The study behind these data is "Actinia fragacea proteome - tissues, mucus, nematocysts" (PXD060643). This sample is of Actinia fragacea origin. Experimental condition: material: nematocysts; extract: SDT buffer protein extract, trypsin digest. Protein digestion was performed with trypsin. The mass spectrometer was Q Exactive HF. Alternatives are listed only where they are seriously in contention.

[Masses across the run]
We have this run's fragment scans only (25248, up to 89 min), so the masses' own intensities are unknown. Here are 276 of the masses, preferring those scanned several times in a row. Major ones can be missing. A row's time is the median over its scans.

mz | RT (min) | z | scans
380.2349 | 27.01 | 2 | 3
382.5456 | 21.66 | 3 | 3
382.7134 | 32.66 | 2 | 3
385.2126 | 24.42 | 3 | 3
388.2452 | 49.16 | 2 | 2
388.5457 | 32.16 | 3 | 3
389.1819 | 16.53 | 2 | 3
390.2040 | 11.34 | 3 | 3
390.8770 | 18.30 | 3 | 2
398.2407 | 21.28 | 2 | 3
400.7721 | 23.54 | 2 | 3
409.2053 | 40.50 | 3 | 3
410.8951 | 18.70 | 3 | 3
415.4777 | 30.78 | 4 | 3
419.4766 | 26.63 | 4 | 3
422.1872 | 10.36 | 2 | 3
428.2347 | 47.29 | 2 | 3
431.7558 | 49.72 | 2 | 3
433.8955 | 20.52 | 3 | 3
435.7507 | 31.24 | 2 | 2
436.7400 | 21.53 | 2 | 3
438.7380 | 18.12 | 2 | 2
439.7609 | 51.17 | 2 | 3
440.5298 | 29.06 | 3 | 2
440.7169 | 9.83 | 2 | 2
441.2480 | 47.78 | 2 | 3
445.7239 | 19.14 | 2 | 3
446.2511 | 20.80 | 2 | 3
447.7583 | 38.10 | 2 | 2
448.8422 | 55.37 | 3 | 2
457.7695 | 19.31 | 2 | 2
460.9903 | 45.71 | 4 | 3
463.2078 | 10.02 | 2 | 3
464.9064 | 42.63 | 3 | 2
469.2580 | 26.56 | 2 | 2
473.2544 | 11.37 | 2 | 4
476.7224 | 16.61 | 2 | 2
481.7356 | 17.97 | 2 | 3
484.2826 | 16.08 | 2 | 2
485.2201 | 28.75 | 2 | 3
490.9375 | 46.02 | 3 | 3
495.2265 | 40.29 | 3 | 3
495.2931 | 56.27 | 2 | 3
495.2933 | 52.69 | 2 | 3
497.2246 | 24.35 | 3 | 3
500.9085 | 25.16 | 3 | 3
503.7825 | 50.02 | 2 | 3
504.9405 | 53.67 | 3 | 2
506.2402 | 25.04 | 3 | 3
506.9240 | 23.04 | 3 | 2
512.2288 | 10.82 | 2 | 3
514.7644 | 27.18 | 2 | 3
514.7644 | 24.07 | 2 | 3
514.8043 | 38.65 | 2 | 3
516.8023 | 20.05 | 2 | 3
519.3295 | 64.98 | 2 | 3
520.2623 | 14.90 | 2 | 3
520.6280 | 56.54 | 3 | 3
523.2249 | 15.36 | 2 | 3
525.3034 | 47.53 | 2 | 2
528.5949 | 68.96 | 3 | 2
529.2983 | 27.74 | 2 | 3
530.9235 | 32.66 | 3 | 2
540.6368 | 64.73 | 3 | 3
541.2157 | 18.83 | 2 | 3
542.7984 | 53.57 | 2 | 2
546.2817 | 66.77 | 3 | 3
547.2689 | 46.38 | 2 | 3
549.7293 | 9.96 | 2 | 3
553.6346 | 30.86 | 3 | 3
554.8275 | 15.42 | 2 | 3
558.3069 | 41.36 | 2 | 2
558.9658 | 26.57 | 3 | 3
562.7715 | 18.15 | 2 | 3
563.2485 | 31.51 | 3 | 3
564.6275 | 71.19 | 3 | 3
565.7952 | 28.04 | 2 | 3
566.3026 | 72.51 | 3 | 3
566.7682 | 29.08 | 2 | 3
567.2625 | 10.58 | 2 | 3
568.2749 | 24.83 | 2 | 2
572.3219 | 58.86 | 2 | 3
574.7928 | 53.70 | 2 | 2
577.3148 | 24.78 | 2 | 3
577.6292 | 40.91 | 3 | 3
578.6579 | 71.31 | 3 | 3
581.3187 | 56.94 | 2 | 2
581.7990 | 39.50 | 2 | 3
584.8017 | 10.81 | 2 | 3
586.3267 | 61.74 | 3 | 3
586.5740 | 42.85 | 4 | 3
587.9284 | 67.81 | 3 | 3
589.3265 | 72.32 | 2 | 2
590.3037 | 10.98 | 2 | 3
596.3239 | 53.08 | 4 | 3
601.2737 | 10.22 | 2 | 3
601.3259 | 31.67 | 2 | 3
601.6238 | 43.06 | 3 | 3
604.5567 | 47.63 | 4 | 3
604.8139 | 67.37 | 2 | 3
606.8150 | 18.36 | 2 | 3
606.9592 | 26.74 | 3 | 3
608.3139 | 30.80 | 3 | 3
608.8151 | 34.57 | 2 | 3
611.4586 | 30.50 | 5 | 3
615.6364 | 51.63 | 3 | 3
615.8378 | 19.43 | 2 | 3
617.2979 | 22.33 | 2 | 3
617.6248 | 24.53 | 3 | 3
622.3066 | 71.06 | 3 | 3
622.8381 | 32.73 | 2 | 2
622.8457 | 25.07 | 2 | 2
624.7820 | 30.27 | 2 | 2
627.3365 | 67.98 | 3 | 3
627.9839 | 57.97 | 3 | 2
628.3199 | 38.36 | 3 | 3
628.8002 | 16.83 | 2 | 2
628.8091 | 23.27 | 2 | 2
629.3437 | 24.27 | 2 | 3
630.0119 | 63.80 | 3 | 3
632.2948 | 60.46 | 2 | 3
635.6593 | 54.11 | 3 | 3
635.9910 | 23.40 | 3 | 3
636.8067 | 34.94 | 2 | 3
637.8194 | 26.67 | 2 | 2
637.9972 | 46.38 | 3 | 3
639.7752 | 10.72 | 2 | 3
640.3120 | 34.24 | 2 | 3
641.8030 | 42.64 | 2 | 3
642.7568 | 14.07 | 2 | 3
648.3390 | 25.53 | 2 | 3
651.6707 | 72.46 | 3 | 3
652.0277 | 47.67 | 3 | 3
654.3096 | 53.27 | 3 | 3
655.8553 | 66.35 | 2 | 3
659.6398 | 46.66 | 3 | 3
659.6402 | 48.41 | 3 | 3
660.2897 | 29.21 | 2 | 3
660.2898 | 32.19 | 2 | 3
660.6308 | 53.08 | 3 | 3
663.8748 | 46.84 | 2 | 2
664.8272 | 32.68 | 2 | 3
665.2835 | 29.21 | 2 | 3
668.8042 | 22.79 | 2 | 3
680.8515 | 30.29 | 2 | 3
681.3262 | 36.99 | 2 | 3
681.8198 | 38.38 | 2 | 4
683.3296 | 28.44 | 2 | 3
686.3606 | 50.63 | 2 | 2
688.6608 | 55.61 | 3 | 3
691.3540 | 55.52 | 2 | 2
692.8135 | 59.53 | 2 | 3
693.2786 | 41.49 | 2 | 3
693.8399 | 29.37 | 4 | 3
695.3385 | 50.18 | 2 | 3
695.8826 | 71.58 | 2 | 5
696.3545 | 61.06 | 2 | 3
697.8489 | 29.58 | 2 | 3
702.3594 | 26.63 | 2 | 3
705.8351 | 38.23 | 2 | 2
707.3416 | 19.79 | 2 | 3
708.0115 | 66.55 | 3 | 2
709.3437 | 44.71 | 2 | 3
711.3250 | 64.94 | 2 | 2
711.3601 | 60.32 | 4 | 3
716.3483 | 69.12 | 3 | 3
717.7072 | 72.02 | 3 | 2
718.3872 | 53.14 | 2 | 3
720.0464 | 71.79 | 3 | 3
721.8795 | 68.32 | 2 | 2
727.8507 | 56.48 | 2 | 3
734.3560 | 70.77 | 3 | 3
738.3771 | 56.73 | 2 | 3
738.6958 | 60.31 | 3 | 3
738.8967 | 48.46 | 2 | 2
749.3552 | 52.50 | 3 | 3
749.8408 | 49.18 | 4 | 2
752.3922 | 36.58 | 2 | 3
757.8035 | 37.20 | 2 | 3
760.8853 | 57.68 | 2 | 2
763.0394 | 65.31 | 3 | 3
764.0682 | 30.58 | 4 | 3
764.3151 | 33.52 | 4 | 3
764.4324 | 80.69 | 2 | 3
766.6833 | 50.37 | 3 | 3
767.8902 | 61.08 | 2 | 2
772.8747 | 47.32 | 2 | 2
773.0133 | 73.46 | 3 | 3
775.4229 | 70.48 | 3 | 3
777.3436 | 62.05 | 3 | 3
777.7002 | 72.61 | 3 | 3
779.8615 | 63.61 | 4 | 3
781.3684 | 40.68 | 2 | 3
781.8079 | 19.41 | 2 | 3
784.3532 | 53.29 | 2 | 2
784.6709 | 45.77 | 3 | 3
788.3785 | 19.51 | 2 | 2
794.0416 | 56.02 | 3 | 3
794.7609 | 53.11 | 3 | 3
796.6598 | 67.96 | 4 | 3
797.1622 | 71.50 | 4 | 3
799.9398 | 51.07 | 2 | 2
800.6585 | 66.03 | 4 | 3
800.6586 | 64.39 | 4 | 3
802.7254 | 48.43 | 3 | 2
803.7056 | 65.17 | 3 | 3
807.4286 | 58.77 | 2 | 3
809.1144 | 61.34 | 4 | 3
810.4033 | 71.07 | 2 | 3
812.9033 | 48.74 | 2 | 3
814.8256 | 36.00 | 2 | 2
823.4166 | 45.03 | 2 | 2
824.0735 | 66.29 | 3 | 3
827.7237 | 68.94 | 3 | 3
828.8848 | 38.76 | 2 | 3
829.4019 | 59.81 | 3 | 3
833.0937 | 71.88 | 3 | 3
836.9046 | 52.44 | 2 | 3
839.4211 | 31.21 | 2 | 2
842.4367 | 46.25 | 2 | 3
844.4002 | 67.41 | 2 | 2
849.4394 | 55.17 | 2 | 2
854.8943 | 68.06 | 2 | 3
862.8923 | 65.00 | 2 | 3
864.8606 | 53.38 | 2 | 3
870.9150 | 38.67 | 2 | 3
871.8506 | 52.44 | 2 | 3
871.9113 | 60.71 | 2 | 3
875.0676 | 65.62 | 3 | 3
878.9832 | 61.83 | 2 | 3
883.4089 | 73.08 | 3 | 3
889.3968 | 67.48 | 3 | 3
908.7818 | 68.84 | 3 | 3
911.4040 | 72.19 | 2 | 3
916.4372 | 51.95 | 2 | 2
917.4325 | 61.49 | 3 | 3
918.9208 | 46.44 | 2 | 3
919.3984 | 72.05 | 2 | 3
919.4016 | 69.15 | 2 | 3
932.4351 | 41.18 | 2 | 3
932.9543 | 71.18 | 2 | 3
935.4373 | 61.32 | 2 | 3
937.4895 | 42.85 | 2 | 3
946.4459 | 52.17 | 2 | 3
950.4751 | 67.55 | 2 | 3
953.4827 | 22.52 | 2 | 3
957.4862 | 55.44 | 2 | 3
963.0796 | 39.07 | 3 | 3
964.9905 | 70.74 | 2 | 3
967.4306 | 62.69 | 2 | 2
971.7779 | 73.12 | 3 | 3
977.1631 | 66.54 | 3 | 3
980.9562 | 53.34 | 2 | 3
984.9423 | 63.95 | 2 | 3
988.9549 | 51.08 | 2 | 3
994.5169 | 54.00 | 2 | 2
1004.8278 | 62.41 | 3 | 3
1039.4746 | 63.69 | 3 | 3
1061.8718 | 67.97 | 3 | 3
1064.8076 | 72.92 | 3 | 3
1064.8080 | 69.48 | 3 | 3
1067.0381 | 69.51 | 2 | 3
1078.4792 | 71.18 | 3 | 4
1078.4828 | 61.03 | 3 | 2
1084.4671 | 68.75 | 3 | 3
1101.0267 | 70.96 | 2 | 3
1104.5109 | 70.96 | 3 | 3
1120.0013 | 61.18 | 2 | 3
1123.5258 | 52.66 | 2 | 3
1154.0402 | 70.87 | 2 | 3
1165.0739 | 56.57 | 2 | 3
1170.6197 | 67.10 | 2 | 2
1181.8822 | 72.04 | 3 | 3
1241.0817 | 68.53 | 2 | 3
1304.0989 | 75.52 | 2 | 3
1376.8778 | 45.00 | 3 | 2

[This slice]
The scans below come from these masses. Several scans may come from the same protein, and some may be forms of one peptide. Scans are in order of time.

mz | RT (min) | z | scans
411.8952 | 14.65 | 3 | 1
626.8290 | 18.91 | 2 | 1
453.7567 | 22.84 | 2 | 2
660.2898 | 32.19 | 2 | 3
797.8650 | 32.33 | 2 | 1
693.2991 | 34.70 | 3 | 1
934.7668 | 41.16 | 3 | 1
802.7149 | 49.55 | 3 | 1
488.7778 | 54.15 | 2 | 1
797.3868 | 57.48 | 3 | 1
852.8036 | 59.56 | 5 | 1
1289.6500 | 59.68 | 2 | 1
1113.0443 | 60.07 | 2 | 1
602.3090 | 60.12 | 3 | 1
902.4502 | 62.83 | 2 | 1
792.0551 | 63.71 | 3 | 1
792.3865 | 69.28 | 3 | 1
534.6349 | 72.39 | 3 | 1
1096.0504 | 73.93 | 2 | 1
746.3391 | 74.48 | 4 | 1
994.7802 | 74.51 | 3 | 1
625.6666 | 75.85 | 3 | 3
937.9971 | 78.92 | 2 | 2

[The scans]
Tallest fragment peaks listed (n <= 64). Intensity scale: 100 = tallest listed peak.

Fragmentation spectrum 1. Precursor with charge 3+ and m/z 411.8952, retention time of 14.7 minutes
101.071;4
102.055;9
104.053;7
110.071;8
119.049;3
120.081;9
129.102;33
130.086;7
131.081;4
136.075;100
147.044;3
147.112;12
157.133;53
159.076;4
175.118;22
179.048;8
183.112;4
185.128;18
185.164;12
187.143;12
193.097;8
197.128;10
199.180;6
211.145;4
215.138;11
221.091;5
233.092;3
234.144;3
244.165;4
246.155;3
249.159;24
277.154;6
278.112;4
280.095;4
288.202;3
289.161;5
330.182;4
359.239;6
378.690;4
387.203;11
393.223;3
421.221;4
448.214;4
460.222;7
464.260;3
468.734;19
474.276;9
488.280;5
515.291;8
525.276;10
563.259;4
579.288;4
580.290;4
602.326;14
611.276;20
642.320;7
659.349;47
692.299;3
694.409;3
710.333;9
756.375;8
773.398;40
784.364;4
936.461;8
Top hit: ALLYNGQK[Carbamidomethyl]NR - 90%
Peak identities: 101.071 = imm. Q, 136.075 = imm. Y, 157.133 = a2, 175.118 = y1, 185.128 = b2, 249.159 = LY-CO internal, 277.154 = LY internal, 278.112 = YN internal, 289.161 = y2, 330.182 = y5^2, 378.690 = y6-NH3^2, 387.203 = y6^2, 448.214 = LYNG internal, 460.222 = y7-NH3^2, 468.734 = y7^2, 474.276 = y3, 525.276 = y8^2, 659.349 = y5, 756.375 = y6-NH3, 773.398 = y6, 936.461 = y7

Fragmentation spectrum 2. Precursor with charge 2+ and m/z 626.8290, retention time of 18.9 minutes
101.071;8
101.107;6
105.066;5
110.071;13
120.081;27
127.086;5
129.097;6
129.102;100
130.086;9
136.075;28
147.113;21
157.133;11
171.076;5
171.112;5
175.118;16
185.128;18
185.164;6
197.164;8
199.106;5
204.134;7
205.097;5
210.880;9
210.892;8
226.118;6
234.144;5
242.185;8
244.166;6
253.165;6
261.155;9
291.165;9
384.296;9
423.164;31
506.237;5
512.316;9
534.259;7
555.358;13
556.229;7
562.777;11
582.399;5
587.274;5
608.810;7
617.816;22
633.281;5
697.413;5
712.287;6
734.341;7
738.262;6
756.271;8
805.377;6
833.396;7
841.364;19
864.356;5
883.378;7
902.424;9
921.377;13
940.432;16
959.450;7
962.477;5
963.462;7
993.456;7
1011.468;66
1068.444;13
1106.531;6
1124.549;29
Top hit: KIAVGIDNESGK and a sodium ion in place of a proton (+21.982 Da), position not fixed by the fragments - 90%
Peak identities: 101.107 = a1, 129.102 = y1-H2O, 130.086 = y1-NH3, 147.113 = y1, 204.134 = y2, 242.185 = b2, 291.165 = y3, 506.237 = y10^2, 556.229 = y5, 562.777 = y11^2, 582.399 = b6, 617.816 = prec-H2O^2, 697.413 = b7, 841.364 = y8, 940.432 = y9, 962.477 = b9, 993.456 = y10-H2O, 1011.468 = y10, 1106.531 = b11, 1124.549 = y11

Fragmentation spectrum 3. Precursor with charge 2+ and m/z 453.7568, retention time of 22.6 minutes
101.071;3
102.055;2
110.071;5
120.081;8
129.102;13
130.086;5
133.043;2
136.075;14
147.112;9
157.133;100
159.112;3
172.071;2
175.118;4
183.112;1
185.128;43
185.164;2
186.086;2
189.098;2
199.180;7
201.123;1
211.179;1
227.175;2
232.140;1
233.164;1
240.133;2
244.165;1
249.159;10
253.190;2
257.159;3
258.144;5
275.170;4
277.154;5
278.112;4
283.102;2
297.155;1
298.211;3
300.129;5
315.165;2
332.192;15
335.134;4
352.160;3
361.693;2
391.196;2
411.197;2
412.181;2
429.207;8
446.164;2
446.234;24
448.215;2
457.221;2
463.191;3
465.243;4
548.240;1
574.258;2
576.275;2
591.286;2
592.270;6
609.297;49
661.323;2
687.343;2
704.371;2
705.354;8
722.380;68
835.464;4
Against scan 1, this peptide measures about 327.16 Da lighter. Recurring here: that scan's b2. Moved by the same mass, divided by the ion's charge: that scan's y3 to 147.112 (y1 here), y5 to 332.192 (y3 here), y6 to 446.234 (y4 here), y7 to 609.297 (y5 here), y8^2 to 361.693 (y6^2 here).
Top hit: ALLYNGQK - 99%
Peak identities: 101.071 = imm. Q, 129.102 = y1-H2O, 130.086 = y1-NH3, 136.075 = imm. Y, 147.112 = y1, 157.133 = a2, 172.071 = NG internal, 185.128 = b2, 186.086 = GQ internal, 199.180 = LL-CO internal, 227.175 = LL internal, 249.159 = LY-CO internal, 257.159 = y2-H2O, 258.144 = y2-NH3, 275.170 = y2, 277.154 = LY internal, 278.112 = YN internal, 298.211 = b3, 300.129 = NGQ internal, 315.165 = y3-NH3, 332.192 = y3, 335.134 = YNG internal, 361.693 = y6^2, 391.196 = LYN internal, 429.207 = y4-NH3, 446.234 = y4, 448.215 = LYNG internal, 463.191 = YNGQ internal, 592.270 = y5-NH3, 609.297 = y5, 705.354 = y6-NH3, 722.380 = y6, 835.464 = y7

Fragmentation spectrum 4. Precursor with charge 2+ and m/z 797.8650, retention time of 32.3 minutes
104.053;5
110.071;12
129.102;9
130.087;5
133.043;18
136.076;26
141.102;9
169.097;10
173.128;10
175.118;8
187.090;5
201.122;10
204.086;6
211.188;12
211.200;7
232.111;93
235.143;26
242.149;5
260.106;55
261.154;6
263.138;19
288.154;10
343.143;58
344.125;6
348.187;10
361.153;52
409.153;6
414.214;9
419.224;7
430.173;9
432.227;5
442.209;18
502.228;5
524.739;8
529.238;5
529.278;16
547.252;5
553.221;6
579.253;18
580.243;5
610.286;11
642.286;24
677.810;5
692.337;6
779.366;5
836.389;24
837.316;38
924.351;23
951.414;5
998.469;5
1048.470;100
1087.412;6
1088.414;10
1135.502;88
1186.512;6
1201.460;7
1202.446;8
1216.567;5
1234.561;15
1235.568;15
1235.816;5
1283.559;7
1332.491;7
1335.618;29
Top hit: C[Carbamidomethyl]VTVSPDGSLC[Carbamidomethyl]ASGGK - 99%
Peak identities: 129.102 = y1-H2O, 130.087 = y1-NH3, 133.043 = a1, 173.128 = VT-CO internal, 201.122 = VT internal, 232.111 = a2, 260.106 = b2, 261.154 = y3, 288.154 = TVS internal, 343.143 = b3-H2O, 348.187 = y4, 361.153 = b3, 419.224 = y5, 442.209 = b4-H2O, 524.739 = y11^2, 529.238 = b5-H2O, 547.252 = b5, 579.253 = y6, 692.337 = y7, 779.366 = y8, 836.389 = y9, 951.414 = y10, 1048.470 = y11, 1135.502 = y12, 1216.567 = y13-H2O, 1234.561 = y13, 1235.568 = y13 M+1, 1335.618 = y14

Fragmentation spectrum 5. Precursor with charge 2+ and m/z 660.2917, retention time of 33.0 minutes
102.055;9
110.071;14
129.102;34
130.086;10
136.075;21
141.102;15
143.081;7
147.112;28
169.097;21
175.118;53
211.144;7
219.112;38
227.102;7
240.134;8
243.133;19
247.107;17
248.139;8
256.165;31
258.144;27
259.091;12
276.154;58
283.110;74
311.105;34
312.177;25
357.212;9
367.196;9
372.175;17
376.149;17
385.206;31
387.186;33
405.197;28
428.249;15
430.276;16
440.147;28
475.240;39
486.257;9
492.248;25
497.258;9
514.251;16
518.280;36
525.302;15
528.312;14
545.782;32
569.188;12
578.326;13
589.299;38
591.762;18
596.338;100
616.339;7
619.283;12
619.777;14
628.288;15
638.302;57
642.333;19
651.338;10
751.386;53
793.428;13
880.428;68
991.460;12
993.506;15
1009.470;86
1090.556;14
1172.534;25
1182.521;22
Top hit: M[Oxidation]YEELYYHR - 99%
Peak identities: 102.055 = imm. E, 110.071 = imm. H, 136.075 = imm. Y, 175.118 = y1, 247.107 = b2-CH4SO, 283.110 = a2, 311.105 = b2, 312.177 = y2, 372.175 = EEL internal, 376.149 = b3-CH4SO, 440.147 = b3, 475.240 = y3, 569.188 = b4, 628.288 = prec-CH4SO^2, 638.302 = y4, 751.386 = y5, 880.428 = y6, 991.460 = y7-H2O, 1009.470 = y7, 1172.534 = y8

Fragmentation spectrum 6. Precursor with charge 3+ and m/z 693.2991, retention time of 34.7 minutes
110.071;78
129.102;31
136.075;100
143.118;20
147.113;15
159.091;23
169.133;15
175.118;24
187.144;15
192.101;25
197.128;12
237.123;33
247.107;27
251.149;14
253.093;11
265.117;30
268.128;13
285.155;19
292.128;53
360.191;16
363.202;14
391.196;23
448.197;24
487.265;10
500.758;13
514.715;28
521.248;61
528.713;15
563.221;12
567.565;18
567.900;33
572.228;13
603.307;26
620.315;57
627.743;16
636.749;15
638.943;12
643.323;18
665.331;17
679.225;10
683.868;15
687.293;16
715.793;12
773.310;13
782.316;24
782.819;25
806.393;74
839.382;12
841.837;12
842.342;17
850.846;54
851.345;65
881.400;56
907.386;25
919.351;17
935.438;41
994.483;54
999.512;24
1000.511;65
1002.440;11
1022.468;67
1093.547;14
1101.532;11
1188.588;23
Top hit: YTIHDEC[Carbamidomethyl]HSEWVSC[Carbamidomethyl]VR - 99%
Peak identities: 110.071 = imm. H, 136.075 = imm. Y, 159.091 = imm. W, 175.118 = y1, 237.123 = a2, 247.107 = b2-H2O, 251.149 = IH internal, 253.093 = HD internal, 265.117 = b2, 360.191 = b3-H2O, 521.248 = y4, 528.713 = b8^2, 563.221 = b9-H2O^2, 567.565 = y13^3, 567.900 = y13^3 M+1, 572.228 = b9^2, 620.315 = y5, 627.743 = b10-H2O^2, 636.749 = b10^2, 638.943 = y15^3, 687.293 = prec-H2O^3, 715.793 = y11-H2O^2, 773.310 = y12-H2O^2, 782.316 = y12^2, 782.819 = y12^2 M+1, 806.393 = y6, 841.837 = y13-H2O^2, 842.342 = y13-H2O^2 M+1, 850.846 = y13^2, 851.345 = y13^2 M+1, 907.386 = y14^2, 919.351 = b7, 935.438 = y7, 1022.468 = y8

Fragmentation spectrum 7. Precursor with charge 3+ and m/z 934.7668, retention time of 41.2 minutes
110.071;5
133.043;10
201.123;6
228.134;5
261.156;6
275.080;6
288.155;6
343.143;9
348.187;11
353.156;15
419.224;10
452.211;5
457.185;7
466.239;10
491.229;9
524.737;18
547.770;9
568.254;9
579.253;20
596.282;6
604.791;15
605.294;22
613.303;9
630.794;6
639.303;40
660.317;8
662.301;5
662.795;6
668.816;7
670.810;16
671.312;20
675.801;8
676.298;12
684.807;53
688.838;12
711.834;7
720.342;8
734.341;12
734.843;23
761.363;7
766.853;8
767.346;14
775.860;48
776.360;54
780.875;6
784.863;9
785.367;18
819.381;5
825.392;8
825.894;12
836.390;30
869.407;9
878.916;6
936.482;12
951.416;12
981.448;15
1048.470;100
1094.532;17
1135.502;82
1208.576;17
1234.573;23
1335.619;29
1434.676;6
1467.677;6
Relative to scan 4, the neutral mass is about 1207.56 Da heavier. Shared peaks include that scan's y6, y9, y10, y11, y11^2, y12, y13 and y14. Moved by the same mass: that scan's b2 to 1467.677 (b13 here).
Top hit: TNHIGHTGYLNC[Carbamidomethyl]VTVSPDGSLC[Carbamidomethyl]ASGGK - 99%
Peak identities: 110.071 = imm. H, 133.043 = imm. C(cam), 201.123 = VT internal, 228.134 = LN internal, 261.156 = y3, 275.080 = NC[Carbamidomethyl] internal, 288.155 = TVS internal, 348.187 = y4, 353.156 = b3, 419.224 = y5, 466.239 = b4, 491.229 = b9^2, 524.737 = y11^2, 547.770 = b10^2, 568.254 = y12^2, 579.253 = y6, 596.282 = b11-NH3^2, 604.791 = b11^2, 605.294 = b11^2 M+1, 660.317 = b6, 675.801 = b12-H2O^2, 676.298 = b12-NH3^2, 684.807 = b12^2, 734.341 = b13^2, 761.363 = b7, 775.860 = b14-H2O^2, 776.360 = b14-H2O^2 M+1, 784.863 = b14^2, 825.392 = b15-H2O^2, 825.894 = b15-H2O^2 M+1, 836.390 = y9, 869.407 = b16-NH3^2, 951.416 = y10, 981.448 = b9, 1048.470 = y11, 1094.532 = b10, 1135.502 = y12, 1208.576 = b11, 1234.573 = y13, 1335.619 = y14, 1434.676 = y15, 1467.677 = b13

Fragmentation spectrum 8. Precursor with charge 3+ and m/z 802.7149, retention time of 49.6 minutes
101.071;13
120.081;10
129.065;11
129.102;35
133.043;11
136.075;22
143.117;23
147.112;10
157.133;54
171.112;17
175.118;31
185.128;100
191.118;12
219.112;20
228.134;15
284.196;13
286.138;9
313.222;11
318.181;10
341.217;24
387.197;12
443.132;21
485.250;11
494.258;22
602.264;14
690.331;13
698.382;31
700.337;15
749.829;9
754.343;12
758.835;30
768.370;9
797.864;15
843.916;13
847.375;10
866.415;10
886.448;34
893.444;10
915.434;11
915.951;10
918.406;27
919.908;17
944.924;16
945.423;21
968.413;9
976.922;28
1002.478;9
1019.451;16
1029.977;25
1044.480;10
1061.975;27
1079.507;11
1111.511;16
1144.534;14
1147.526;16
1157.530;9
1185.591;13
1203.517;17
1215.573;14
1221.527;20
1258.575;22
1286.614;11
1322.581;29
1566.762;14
Top hit: IAVGIDNESGKTW[Oxidation]TAM[Oxidation]NTYFR - 90%
Peak identities: 120.081 = imm. F, 136.075 = imm. Y, 143.117 = AV-CO internal, 157.133 = a2, 171.112 = AV internal, 175.118 = y1, 185.128 = b2, 228.134 = AVG internal, 284.196 = b3, 286.138 = GID internal, 313.222 = a4, 341.217 = b4, 485.250 = y3, 602.264 = y9-H2O^2, 700.337 = y5, 754.343 = y12^2, 797.864 = y13^2, 847.375 = y6, 918.406 = y7, 944.924 = y16-CH4SO^2, 945.423 = y16-CH4SO^2 M+1, 968.413 = y16-NH3^2, 976.922 = y16^2, 1019.451 = y8, 1029.977 = y18-CH4SO^2, 1061.975 = y18^2, 1079.507 = y19-CH4SO^2, 1111.511 = y19^2, 1157.530 = y9-CH4SO, 1185.591 = b12, 1203.517 = y9-H2O, 1221.527 = y9, 1258.575 = y10-CH4SO, 1322.581 = y10

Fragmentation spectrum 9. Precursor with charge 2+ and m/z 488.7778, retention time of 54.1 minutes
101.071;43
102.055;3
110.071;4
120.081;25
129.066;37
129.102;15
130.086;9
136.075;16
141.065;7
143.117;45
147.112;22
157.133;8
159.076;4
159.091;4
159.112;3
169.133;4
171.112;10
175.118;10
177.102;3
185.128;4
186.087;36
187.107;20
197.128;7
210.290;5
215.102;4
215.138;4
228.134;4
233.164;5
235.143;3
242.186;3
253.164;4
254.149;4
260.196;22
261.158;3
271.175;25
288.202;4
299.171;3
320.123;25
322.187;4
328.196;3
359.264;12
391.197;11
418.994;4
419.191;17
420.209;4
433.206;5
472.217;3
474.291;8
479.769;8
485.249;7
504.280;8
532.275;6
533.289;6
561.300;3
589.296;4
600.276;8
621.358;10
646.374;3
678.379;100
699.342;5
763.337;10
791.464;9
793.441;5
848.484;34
Top hit: GAGLGFDVLK - 99%
Peak identities: 101.071 = a2, 120.081 = imm. F, 129.066 = b2, 129.102 = y1-H2O, 130.086 = y1-NH3, 143.117 = GL-CO internal, 147.112 = y1, 171.112 = GL internal, 186.087 = b3, 187.107 = DV-CO internal, 215.102 = DV internal, 228.134 = GLG internal, 242.186 = y2-H2O, 260.196 = y2, 271.175 = a4, 299.171 = b4, 320.123 = GFD internal, 359.264 = y3, 419.191 = GFDV internal, 433.206 = LGFD internal, 474.291 = y4, 479.769 = prec-H2O^2, 485.249 = b6-H2O, 600.276 = b7-H2O, 621.358 = y5, 678.379 = y6, 699.342 = b8-H2O, 791.464 = y7, 848.484 = y8

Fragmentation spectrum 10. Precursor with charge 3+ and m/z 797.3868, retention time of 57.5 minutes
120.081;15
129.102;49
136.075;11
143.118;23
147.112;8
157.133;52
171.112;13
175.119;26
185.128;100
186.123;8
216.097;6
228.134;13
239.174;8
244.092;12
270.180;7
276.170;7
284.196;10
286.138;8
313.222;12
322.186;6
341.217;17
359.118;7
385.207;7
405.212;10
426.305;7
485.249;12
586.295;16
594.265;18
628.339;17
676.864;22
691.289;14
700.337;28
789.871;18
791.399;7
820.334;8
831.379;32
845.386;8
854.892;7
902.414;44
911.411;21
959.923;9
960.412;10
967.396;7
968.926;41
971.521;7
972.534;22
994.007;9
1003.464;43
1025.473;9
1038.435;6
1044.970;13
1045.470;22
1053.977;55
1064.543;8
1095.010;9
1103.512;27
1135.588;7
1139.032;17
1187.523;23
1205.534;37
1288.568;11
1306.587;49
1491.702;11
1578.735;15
Against scan 8, the neutral mass is about 15.98 Da lighter. Recurring here: scan 8's b2, b3, b4, y1, y3 and y5. Moved by the same mass: scan 8's y6 to 831.379, y7 to 902.414, y8 to 1003.464, y9 to 1205.534, y10 to 1306.587.
Top hit: IAVGIDNESGKTW[Oxidation]TAMNTYFR - 99%
Peak identities: 120.081 = imm. F, 136.075 = imm. Y, 143.118 = AV-CO internal, 157.133 = a2, 171.112 = AV internal, 175.119 = y1, 185.128 = b2, 186.123 = GK internal, 216.097 = NT internal, 228.134 = AVG internal, 244.092 = NE internal, 270.180 = VGI internal, 284.196 = b3, 286.138 = GID internal, 313.222 = a4, 322.186 = y2, 341.217 = b4, 359.118 = DNE internal, 385.207 = VGID internal, 485.249 = y3, 586.295 = y4, 594.265 = y9-H2O^2, 700.337 = y5, 789.871 = y13^2, 831.379 = y6, 845.386 = y14-H2O^2, 902.414 = y7, 911.411 = y15^2, 959.923 = y16-H2O^2, 960.412 = y16-NH3^2, 968.926 = y16^2, 1003.464 = y8, 1025.473 = y17^2, 1044.970 = y18-H2O^2, 1045.470 = y18-NH3^2, 1053.977 = y18^2, 1103.512 = y19^2, 1139.032 = y20^2, 1187.523 = y9-H2O, 1205.534 = y9, 1288.568 = y10-H2O, 1306.587 = y10, 1491.702 = y12, 1578.735 = y13

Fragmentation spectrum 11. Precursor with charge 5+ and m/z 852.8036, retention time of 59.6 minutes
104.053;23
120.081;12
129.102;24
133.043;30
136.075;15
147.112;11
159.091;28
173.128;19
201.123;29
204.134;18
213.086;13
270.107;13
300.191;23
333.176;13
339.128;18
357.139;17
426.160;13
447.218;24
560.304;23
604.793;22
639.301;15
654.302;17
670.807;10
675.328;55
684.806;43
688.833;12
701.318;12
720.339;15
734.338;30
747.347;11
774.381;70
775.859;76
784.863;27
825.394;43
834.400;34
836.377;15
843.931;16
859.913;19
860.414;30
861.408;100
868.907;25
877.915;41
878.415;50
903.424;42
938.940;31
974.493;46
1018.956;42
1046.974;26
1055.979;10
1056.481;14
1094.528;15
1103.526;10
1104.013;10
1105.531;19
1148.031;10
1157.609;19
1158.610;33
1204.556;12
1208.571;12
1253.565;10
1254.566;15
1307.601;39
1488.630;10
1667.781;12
Relative to scan 7, the neutral mass is about 1457.70 Da heavier. Recurring here: scan 7's b10, b11, b11^2, b12^2, b13^2 and b14^2. Moved by the same mass, divided by the ion's charge: that scan's y11^2 to 1253.565 (y24^2 here).
Top hit: TNHIGHTGYLNC[Carbamidomethyl]VTVSPDGSLC[Carbamidomethyl]ASGGKDGQAMLWDLNEGK - 90%
Peak identities: 104.053 = imm. M, 129.102 = y1-H2O, 133.043 = imm. C(cam), 136.075 = imm. Y, 147.112 = y1, 159.091 = imm. W, 173.128 = VT-CO internal, 201.123 = VT internal, 204.134 = y2, 213.086 = PD internal, 270.107 = PDG internal, 300.191 = VTV internal, 333.176 = y3, 357.139 = SPDG internal, 447.218 = y4, 560.304 = y5, 604.793 = b11^2, 675.328 = y6, 684.806 = b12^2, 734.338 = b13^2, 775.859 = b14-H2O^2, 784.863 = b14^2, 825.394 = b15-H2O^2, 834.400 = b15^2, 859.913 = y16^2, 860.414 = y16^2 M+1, 861.408 = y7, 868.907 = b16-H2O^2, 877.915 = b16^2, 878.415 = b16^2 M+1, 903.424 = y17^2, 938.940 = y18^2, 974.493 = y8, 1018.956 = y19^2, 1046.974 = b20-H2O^2, 1055.979 = b20^2, 1056.481 = b20^2 M+1, 1094.528 = b10, 1103.526 = b21-H2O^2, 1104.013 = b21-NH3^2, 1105.531 = y9, 1208.571 = b11, 1253.565 = y24^2, 1667.781 = b15

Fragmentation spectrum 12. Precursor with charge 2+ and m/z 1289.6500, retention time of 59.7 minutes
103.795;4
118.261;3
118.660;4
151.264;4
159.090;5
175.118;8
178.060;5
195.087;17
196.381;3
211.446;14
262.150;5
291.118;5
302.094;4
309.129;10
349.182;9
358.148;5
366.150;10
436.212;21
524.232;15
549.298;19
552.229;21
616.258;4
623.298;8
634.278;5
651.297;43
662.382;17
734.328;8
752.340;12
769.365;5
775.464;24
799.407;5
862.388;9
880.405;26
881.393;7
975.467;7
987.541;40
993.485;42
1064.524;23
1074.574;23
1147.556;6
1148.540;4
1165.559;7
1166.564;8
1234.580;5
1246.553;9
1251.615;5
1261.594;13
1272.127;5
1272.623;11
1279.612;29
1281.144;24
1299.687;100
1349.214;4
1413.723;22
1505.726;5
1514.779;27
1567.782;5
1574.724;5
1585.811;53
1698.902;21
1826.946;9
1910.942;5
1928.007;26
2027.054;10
Top hit: GHNGWVTQIATNPQSPDIILSSSR - 99%
Peak identities: 159.090 = imm. W, 175.118 = y1, 195.087 = b2, 262.150 = y2, 291.118 = b3-H2O, 309.129 = b3, 349.182 = y3, 358.148 = NGW internal, 366.150 = b4, 436.212 = y4, 524.232 = a5, 549.298 = y5, 552.229 = b5, 623.298 = a6, 634.278 = b6-NH3, 651.297 = b6, 662.382 = y6, 734.328 = b7-H2O, 752.340 = b7, 775.464 = y7, 862.388 = b8-H2O, 880.405 = b8, 975.467 = b9-H2O, 987.541 = y9, 993.485 = b9, 1064.524 = b10, 1074.574 = y10, 1147.556 = b11-H2O, 1148.540 = b11-NH3, 1165.559 = b11, 1166.564 = b11 M+1, 1251.615 = a12, 1261.594 = b12-H2O, 1279.612 = b12, 1281.144 = prec-NH3^2, 1299.687 = y12, 1413.723 = y13, 1514.779 = y14, 1567.782 = y15-H2O, 1574.724 = b15-NH3, 1585.811 = y15, 1698.902 = y16, 1826.946 = y17, 1928.007 = y18, 2027.054 = y19

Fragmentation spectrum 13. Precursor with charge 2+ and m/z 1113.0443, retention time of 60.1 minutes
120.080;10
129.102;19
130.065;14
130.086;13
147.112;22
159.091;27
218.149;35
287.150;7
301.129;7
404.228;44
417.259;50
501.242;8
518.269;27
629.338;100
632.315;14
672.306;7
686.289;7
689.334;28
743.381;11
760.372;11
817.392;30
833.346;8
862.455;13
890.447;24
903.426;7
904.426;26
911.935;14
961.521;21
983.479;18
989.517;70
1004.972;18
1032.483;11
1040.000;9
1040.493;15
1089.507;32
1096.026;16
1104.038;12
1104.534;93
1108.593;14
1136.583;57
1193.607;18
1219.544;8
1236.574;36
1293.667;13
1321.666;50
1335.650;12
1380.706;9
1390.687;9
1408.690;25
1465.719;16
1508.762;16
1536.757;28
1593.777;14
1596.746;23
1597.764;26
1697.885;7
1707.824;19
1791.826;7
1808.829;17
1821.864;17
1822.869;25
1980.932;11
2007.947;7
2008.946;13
Top hit: unidentified

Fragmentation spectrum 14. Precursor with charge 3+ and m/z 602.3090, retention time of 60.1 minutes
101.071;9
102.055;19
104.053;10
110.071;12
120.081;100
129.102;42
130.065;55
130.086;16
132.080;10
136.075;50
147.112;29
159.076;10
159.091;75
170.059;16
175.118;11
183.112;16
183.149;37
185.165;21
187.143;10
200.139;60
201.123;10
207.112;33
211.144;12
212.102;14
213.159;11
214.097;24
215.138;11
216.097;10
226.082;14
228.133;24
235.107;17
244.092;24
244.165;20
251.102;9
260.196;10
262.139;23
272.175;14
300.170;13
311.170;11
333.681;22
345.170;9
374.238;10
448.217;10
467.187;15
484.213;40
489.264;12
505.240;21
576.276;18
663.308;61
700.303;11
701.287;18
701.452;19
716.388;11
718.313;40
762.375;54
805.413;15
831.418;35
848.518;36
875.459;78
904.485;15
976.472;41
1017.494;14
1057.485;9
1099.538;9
Top hit: FSPNTGNPIIVSAGWDK at M+2 - 99%
Peak identities: 120.081 = imm. F, 129.102 = y1-H2O, 130.086 = y1-NH3, 147.112 = y1, 159.091 = imm. W, 207.112 = a2, 216.097 = y3-NH3^2, 235.107 = b2, 262.139 = y2, 448.217 = y3, 484.213 = PNTGN internal, 505.240 = y4, 576.276 = y5, 663.308 = y6, 700.303 = b7-H2O, 701.287 = b7-NH3, 718.313 = b7, 762.375 = y7, 875.459 = y8

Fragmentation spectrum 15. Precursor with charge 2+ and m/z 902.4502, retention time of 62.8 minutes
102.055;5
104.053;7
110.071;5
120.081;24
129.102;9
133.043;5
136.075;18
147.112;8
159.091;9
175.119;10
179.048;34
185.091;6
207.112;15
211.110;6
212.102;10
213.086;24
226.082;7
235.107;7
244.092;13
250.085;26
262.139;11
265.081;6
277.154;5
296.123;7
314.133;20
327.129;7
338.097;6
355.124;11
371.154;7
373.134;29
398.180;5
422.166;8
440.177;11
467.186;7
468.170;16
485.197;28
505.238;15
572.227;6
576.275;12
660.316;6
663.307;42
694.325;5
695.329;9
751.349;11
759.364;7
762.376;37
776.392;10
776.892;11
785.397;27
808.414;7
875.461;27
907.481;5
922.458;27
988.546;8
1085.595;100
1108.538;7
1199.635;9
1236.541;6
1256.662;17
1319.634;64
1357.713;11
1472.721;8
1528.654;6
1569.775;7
Top hit: FSPN[Deamidated]TGNPIIVSAGWDK - 99%
Peak identities: 120.081 = imm. F, 129.102 = y1-H2O, 147.112 = y1, 159.091 = imm. W, 185.091 = SP internal, 207.112 = a2, 212.102 = NP internal, 213.086 = PN[Deamidated] internal, 235.107 = b2, 262.139 = y2, 296.123 = PN[Deamidated]T-H2O internal, 314.133 = PN[Deamidated]T internal, 371.154 = PN[Deamidated]TG internal, 485.197 = PN[Deamidated]TGN internal, 505.238 = y4, 576.275 = y5, 663.307 = y6, 762.376 = y7, 776.392 = y15-H2O^2, 776.892 = y15-H2O^2 M+1, 785.397 = y15^2, 875.461 = y8, 988.546 = y9, 1085.595 = y10, 1199.635 = y11, 1256.662 = y12, 1357.713 = y13, 1472.721 = y14, 1569.775 = y15

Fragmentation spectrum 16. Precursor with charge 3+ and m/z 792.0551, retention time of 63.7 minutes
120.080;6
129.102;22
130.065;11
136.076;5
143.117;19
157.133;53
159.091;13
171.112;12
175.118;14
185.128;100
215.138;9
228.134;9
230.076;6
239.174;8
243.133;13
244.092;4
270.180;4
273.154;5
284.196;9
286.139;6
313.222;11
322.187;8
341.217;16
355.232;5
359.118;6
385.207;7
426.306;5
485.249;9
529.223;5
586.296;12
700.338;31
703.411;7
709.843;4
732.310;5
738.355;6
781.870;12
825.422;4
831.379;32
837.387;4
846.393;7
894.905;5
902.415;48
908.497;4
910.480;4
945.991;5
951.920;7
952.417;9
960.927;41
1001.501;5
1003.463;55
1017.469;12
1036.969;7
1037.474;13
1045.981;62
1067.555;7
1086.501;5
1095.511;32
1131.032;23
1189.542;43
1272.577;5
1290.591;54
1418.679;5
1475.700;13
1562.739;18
Relative to scan 10, this peptide measures about 16.00 Da lighter. Shared peaks include that scan's y1, y2, y3, y4, y5, y6, y7 and y8. Moved by the same mass, divided by the ion's charge: that scan's y9 to 1189.542, y10 to 1290.591, y12 to 1475.700, y13 to 1562.739, y13^2 to 781.870.
Top hit: IAVGIDNESGKTWTAMNTYFR - 99%
Peak identities: 120.080 = imm. F, 136.076 = imm. Y, 143.117 = AV-CO internal, 157.133 = a2, 159.091 = imm. W, 171.112 = AV internal, 175.118 = y1, 185.128 = b2, 228.134 = AVG internal, 230.076 = DN internal, 244.092 = NE internal, 270.180 = VGI internal, 273.154 = SGK internal, 284.196 = b3, 286.139 = GID internal, 313.222 = a4, 322.187 = y2, 341.217 = b4, 359.118 = DNE internal, 385.207 = VGID internal, 485.249 = y3, 586.296 = y4, 700.338 = y5, 709.843 = y11^2, 738.355 = y12^2, 781.870 = y13^2, 831.379 = y6, 837.387 = y14-H2O^2, 846.393 = y14^2, 894.905 = y15-NH3^2, 902.415 = y7, 951.920 = y16-H2O^2, 952.417 = y16-NH3^2, 960.927 = y16^2, 1003.463 = y8, 1017.469 = y17^2, 1036.969 = y18-H2O^2, 1037.474 = y18-NH3^2, 1045.981 = y18^2, 1086.501 = y19-H2O^2, 1095.511 = y19^2, 1131.032 = y20^2, 1189.542 = y9, 1272.577 = y10-H2O, 1290.591 = y10, 1418.679 = y11, 1475.700 = y12, 1562.739 = y13

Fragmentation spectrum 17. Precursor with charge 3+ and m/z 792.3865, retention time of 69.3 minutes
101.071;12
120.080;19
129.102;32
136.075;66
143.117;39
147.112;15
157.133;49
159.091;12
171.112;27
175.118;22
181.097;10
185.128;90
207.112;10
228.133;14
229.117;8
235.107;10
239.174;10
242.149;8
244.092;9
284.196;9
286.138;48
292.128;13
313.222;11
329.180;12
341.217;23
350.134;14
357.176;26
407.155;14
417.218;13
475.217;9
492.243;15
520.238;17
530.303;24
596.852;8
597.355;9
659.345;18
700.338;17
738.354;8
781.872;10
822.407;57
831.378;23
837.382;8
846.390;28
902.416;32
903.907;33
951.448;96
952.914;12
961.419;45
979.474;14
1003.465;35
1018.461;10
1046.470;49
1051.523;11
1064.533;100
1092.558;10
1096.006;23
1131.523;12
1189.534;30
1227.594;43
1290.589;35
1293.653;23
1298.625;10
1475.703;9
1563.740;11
Against scan 16, this peptide measures about 0.99 Da heavier. Shared peaks include that scan's y7, y8, y9, y10, y12, y12^2, y13^2 and y14^2. Moved by the same mass, divided by the ion's charge: scan 16's y16^2 to 961.419, y18^2 to 1046.470, y19^2 to 1096.006, y20^2 to 1131.523.
Top hit: IAVGIDN[Deamidated]ESGKTWTAMNTYFR - 99%
Peak identities: 120.080 = imm. F, 136.075 = imm. Y, 143.117 = AV-CO internal, 157.133 = a2, 159.091 = imm. W, 171.112 = AV internal, 175.118 = y1, 185.128 = b2, 228.133 = AVG internal, 229.117 = ID internal, 284.196 = b3, 286.138 = GID internal, 313.222 = a4, 341.217 = b4, 700.338 = y5, 738.354 = y12^2, 781.872 = y13^2, 831.378 = y6, 837.382 = y14-H2O^2, 846.390 = y14^2, 902.416 = y7, 903.907 = y15^2, 952.914 = y16-NH3^2, 961.419 = y16^2, 1003.465 = y8, 1046.470 = y18^2, 1096.006 = y19^2, 1131.523 = y20^2, 1189.534 = y9, 1290.589 = y10, 1475.703 = y12

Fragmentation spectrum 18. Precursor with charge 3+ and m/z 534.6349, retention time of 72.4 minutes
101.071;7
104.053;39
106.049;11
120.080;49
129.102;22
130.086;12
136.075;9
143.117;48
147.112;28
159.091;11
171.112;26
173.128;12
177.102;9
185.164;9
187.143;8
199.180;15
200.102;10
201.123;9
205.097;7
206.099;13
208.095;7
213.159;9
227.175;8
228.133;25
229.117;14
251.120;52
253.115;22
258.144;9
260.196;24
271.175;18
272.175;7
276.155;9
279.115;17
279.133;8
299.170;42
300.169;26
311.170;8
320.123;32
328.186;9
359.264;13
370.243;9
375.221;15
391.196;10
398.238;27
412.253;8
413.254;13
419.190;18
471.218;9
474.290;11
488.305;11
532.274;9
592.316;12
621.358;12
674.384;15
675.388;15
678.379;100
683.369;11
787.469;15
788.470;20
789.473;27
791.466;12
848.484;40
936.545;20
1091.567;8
Relative to scan 9, this peptide measures about 625.34 Da heavier. Recurring here: scan 9's y1, y2, y3, y4, y5, y6, y7 and y8.
Top hit: VAGAVIDGAGLGFDVLK - 99%
Peak identities: 120.080 = imm. F, 129.102 = y1-H2O, 130.086 = y1-NH3, 143.117 = a2, 147.112 = y1, 171.112 = b2, 177.102 = GF-CO internal, 185.164 = VI-CO internal, 200.102 = AGA internal, 201.123 = ID-CO internal, 205.097 = GF internal, 213.159 = VI internal, 228.133 = b3, 229.117 = ID internal, 260.196 = y2, 271.175 = a4, 299.170 = b4, 320.123 = GFD internal, 328.186 = VID internal, 359.264 = y3, 370.243 = a5, 398.238 = b5, 419.190 = GFDV internal, 474.290 = y4, 621.358 = y5, 678.379 = y6, 683.369 = b8, 791.466 = y7, 848.484 = y8, 1091.567 = y11

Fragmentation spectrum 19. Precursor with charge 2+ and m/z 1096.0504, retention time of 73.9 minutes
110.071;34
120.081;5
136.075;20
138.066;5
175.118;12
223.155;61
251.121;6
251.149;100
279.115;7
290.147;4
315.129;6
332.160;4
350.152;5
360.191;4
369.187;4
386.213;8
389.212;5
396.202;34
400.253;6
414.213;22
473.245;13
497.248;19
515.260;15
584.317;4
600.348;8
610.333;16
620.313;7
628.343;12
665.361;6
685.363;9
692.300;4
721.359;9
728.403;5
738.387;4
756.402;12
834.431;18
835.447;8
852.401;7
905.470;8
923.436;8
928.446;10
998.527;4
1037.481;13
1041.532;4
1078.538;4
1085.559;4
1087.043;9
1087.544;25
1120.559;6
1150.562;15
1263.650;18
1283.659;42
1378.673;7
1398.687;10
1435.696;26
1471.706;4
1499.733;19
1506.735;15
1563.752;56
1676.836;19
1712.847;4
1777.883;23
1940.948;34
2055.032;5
Top hit: no peptide assigned

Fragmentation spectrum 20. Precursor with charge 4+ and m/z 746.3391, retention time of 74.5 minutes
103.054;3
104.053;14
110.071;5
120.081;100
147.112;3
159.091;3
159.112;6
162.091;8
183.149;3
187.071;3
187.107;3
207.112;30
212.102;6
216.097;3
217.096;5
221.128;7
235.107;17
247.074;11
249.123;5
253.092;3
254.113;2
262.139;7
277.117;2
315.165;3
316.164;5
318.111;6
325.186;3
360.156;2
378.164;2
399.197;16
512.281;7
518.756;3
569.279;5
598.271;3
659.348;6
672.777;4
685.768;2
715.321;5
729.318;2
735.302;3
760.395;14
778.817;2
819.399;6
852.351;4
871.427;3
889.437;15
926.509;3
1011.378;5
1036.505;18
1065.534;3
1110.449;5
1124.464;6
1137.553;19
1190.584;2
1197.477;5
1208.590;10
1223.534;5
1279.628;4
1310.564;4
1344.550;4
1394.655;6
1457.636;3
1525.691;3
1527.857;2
Top hit: FSVDC[Carbamidomethyl]THPVEDGIMDAATFETFLHDK - 99%
Peak identities: 104.053 = imm. M, 110.071 = imm. H, 120.081 = imm. F, 147.112 = y1, 159.112 = SV-CO internal, 187.071 = DA internal, 187.107 = SV internal, 207.112 = a2, 217.096 = b2-H2O, 221.128 = TF-CO internal, 235.107 = b2, 247.074 = MD internal, 249.123 = TF internal, 253.092 = HD internal, 262.139 = y2, 277.117 = FE internal, 316.164 = b3-H2O, 318.111 = MDA internal, 360.156 = IMD internal, 378.164 = TFE internal, 399.197 = y3, 512.281 = y4, 518.756 = y8^2, 569.279 = y9^2, 659.348 = y5, 672.777 = b12^2, 729.318 = b13^2, 760.395 = y6, 852.351 = b15^2, 871.427 = y7-H2O, 889.437 = y7, 1036.505 = y8, 1137.553 = y9, 1190.584 = y10-H2O, 1208.590 = y10, 1279.628 = y11, 1344.550 = b12, 1394.655 = y12, 1457.636 = b13, 1525.691 = y13

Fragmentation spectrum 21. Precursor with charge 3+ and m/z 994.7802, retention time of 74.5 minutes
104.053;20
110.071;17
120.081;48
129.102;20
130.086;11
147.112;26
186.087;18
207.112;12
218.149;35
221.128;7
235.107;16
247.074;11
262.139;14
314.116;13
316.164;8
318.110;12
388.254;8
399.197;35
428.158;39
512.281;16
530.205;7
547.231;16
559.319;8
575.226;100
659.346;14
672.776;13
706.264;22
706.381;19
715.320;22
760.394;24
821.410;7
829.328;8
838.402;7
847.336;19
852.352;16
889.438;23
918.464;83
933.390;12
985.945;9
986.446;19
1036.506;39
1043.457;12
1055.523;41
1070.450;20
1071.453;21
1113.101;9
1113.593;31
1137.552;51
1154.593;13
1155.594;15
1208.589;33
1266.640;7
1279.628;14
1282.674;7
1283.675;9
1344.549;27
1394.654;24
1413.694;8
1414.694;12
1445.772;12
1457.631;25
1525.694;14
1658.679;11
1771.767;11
Same neutral mass as scan 20, at another charge and at about the same time. Recurring here: scan 20's y6, y7, y8, y9, y10, y11, y12 and y13.
Top hit: FSVDC[Carbamidomethyl]THPVEDGIMDAATFETFLHDK - 99%
Peak identities: 104.053 = imm. M, 110.071 = imm. H, 120.081 = imm. F, 129.102 = y1-H2O, 130.086 = y1-NH3, 147.112 = y1, 207.112 = a2, 235.107 = b2, 247.074 = MD internal, 262.139 = y2, 316.164 = b3-H2O, 318.110 = MDA internal, 399.197 = y3, 512.281 = y4, 659.346 = y5, 672.776 = b12^2, 760.394 = y6, 829.328 = b7-H2O, 847.336 = b7, 852.352 = b15^2, 889.438 = y7, 1036.506 = y8, 1043.457 = b9, 1137.552 = y9, 1208.589 = y10, 1279.628 = y11, 1344.549 = b12, 1394.654 = y12, 1457.631 = b13, 1525.694 = y13

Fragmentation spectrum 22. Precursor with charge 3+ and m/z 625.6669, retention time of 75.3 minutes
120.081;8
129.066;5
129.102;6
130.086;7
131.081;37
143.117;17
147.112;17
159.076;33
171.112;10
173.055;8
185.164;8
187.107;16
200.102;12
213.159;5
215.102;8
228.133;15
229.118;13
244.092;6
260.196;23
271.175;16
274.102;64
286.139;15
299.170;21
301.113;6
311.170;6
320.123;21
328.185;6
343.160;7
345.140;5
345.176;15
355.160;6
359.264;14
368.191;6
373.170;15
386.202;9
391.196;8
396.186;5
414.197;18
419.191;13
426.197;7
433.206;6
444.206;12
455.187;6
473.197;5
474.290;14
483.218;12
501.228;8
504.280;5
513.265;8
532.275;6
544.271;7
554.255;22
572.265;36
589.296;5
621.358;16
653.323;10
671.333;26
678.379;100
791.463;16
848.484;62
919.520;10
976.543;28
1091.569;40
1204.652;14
Against scan 18, the neutral mass is about 273.10 Da heavier. Shared peaks include scan 18's y2, y3, y4, y5, y6, y7, y8 and y11. Shifted by that mass: that scan's b2 to 444.206 (b5 here), b3 to 501.228 (b6 here), b4 to 572.265 (b7 here), b5 to 671.333 (b8 here).
Top hit: SADVAGAVIDGAGLGFDVLK - 99%
Peak identities: 120.081 = imm. F, 129.066 = AG internal, 129.102 = y1-H2O, 130.086 = y1-NH3, 131.081 = a2, 143.117 = VA-CO internal, 147.112 = y1, 159.076 = b2, 171.112 = VA internal, 173.055 = DG internal, 185.164 = VI-CO internal, 187.107 = DV-CO internal, 200.102 = AGA internal, 213.159 = VI internal, 215.102 = DV internal, 228.133 = VAG internal, 229.118 = ID internal, 244.092 = DGA internal, 260.196 = y2, 274.102 = b3, 286.139 = ADV internal, 299.170 = VAGA internal, 301.113 = DGAG internal, 320.123 = GFD internal, 328.185 = VID internal, 343.160 = DVAG internal, 345.176 = a4, 355.160 = b4-H2O, 359.264 = y3, 373.170 = b4, 419.191 = GFDV internal, 426.197 = b5-H2O, 433.206 = LGFD internal, 444.206 = b5, 474.290 = y4, 483.218 = b6-H2O, 501.228 = b6, 544.271 = a7, 554.255 = b7-H2O, 572.265 = b7, 621.358 = y5, 653.323 = b8-H2O, 671.333 = b8, 678.379 = y6, 791.463 = y7, 848.484 = y8, 919.520 = y9, 976.543 = y10, 1091.569 = y11, 1204.652 = y12

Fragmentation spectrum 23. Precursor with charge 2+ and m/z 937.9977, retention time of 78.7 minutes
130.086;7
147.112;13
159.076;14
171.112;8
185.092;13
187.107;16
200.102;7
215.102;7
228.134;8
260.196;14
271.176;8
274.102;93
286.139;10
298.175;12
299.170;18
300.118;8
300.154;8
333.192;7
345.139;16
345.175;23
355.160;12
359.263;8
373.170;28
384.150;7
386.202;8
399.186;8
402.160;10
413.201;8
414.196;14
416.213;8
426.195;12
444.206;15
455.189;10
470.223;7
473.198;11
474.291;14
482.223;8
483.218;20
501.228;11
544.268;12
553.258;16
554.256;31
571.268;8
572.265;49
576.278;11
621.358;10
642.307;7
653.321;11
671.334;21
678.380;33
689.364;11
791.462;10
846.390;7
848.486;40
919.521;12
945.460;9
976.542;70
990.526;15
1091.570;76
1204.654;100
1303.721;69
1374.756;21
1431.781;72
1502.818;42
Same neutral mass as scan 22, at another charge, but 3 min later. Recurring here: that scan's y5, y6, y7, y8, y9, y10, y11 and y12.
Top hit: SADVAGAVIDGAGLGFDVLK - 99%
Peak identities: 130.086 = y1-NH3, 147.112 = y1, 159.076 = b2, 171.112 = VA internal, 187.107 = DV-CO internal, 200.102 = AGA internal, 215.102 = DV internal, 228.134 = VAG internal, 260.196 = y2, 274.102 = b3, 286.139 = ADV internal, 299.170 = VAGA internal, 345.175 = a4, 355.160 = b4-H2O, 359.263 = y3, 373.170 = b4, 416.213 = a5, 426.195 = b5-H2O, 444.206 = b5, 474.291 = y4, 483.218 = b6-H2O, 501.228 = b6, 544.268 = a7, 554.256 = b7-H2O, 572.265 = b7, 621.358 = y5, 653.321 = b8-H2O, 671.334 = b8, 678.380 = y6, 791.462 = y7, 848.486 = y8, 919.521 = y9, 976.542 = y10, 1091.570 = y11, 1204.654 = y12, 1303.721 = y13, 1374.756 = y14, 1431.781 = y15, 1502.818 = y16

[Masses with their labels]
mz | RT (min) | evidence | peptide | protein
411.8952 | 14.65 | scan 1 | ALLYNGQK[Carbamidomethyl]NR | DELTA-actitoxin-Afr1a (B9W5G6)
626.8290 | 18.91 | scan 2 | KIAVGIDNESGK with a sodium ion in place of a proton (+21.982 Da) (unlocalised) | DELTA-actitoxin-Afr1a (B9W5G6)
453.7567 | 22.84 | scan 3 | ALLYNGQK | DELTA-actitoxin-Afr1a (B9W5G6)
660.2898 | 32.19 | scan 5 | M[Oxidation]YEELYYHR | DELTA-actitoxin-Afr1a (B9W5G6)
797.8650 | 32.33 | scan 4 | C[Carbamidomethyl]VTVSPDGSLC[Carbamidomethyl]ASGGK | Small ribosomal subunit protein RACK1 (A0A6P8HXZ7)
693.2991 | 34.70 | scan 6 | YTIHDEC[Carbamidomethyl]HSEWVSC[Carbamidomethyl]VR | Small ribosomal subunit protein RACK1 (A0A6P8HXZ7)
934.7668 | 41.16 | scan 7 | TNHIGHTGYLNC[Carbamidomethyl]VTVSPDGSLC[Carbamidomethyl]ASGGK | Small ribosomal subunit protein RACK1 (A0A6P8HXZ7)
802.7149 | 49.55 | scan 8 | IAVGIDNESGKTW[Oxidation]TAM[Oxidation]NTYFR | DELTA-actitoxin-Afr1a (B9W5G6)
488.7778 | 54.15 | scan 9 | GAGLGFDVLK | DELTA-actitoxin-Afr1a (B9W5G6)
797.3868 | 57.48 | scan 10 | IAVGIDNESGKTW[Oxidation]TAMNTYFR | DELTA-actitoxin-Afr1a (B9W5G6)
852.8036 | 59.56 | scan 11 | TNHIGHTGYLNC[Carbamidomethyl]VTVSPDGSLC[Carbamidomethyl]ASGGKDGQAMLWDLNEGK | Small ribosomal subunit protein RACK1 (A0A6P8HXZ7)
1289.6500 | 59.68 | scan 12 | GHNGWVTQIATNPQSPDIILSSSR | Small ribosomal subunit protein RACK1 (A0A6P8HXZ7)
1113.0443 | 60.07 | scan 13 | not assigned | -
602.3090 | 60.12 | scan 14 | FSPNTGNPIIVSAGWDK at M+2 | Small ribosomal subunit protein RACK1 (A0A6P8HXZ7)
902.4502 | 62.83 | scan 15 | FSPN[Deamidated]TGNPIIVSAGWDK | Small ribosomal subunit protein RACK1 (A0A6P8HXZ7)
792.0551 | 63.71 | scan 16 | IAVGIDNESGKTWTAMNTYFR | DELTA-actitoxin-Afr1a (B9W5G6)
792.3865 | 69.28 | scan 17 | IAVGIDN[Deamidated]ESGKTWTAMNTYFR | DELTA-actitoxin-Afr1a (B9W5G6)
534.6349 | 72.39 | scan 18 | VAGAVIDGAGLGFDVLK | DELTA-actitoxin-Afr1a (B9W5G6)
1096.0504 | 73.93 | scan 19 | not assigned | -
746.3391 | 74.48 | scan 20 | FSVDC[Carbamidomethyl]THPVEDGIMDAATFETFLHDK | Large ribosomal subunit protein eL22 (A0A6P8IIW2)
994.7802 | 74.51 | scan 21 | FSVDC[Carbamidomethyl]THPVEDGIMDAATFETFLHDK | Large ribosomal subunit protein eL22 (A0A6P8IIW2)
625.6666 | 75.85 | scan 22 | SADVAGAVIDGAGLGFDVLK | DELTA-actitoxin-Afr1a (B9W5G6)
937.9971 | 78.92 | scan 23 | SADVAGAVIDGAGLGFDVLK | DELTA-actitoxin-Afr1a (B9W5G6)

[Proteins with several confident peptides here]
- Scans 1, 2, 3, 5, 8, 9, 10, 16, 17, 18, 22 and 23: 8 peptides of DELTA-actitoxin-Afr1a (B9W5G6, Actinia fragacea). These scans cover residues 1-20, 32-53, 70-79 and 132-140 of its 179 residues.
- Scans 4, 6, 7, 11, 12, 14 and 15: 6 peptides of Small ribosomal subunit protein RACK1 (LOC116294139, A0A6P8HXZ7, Actinia tenebrosa). These scans cover residues 13-36, 140-172 and 186-225 of its 315 residues.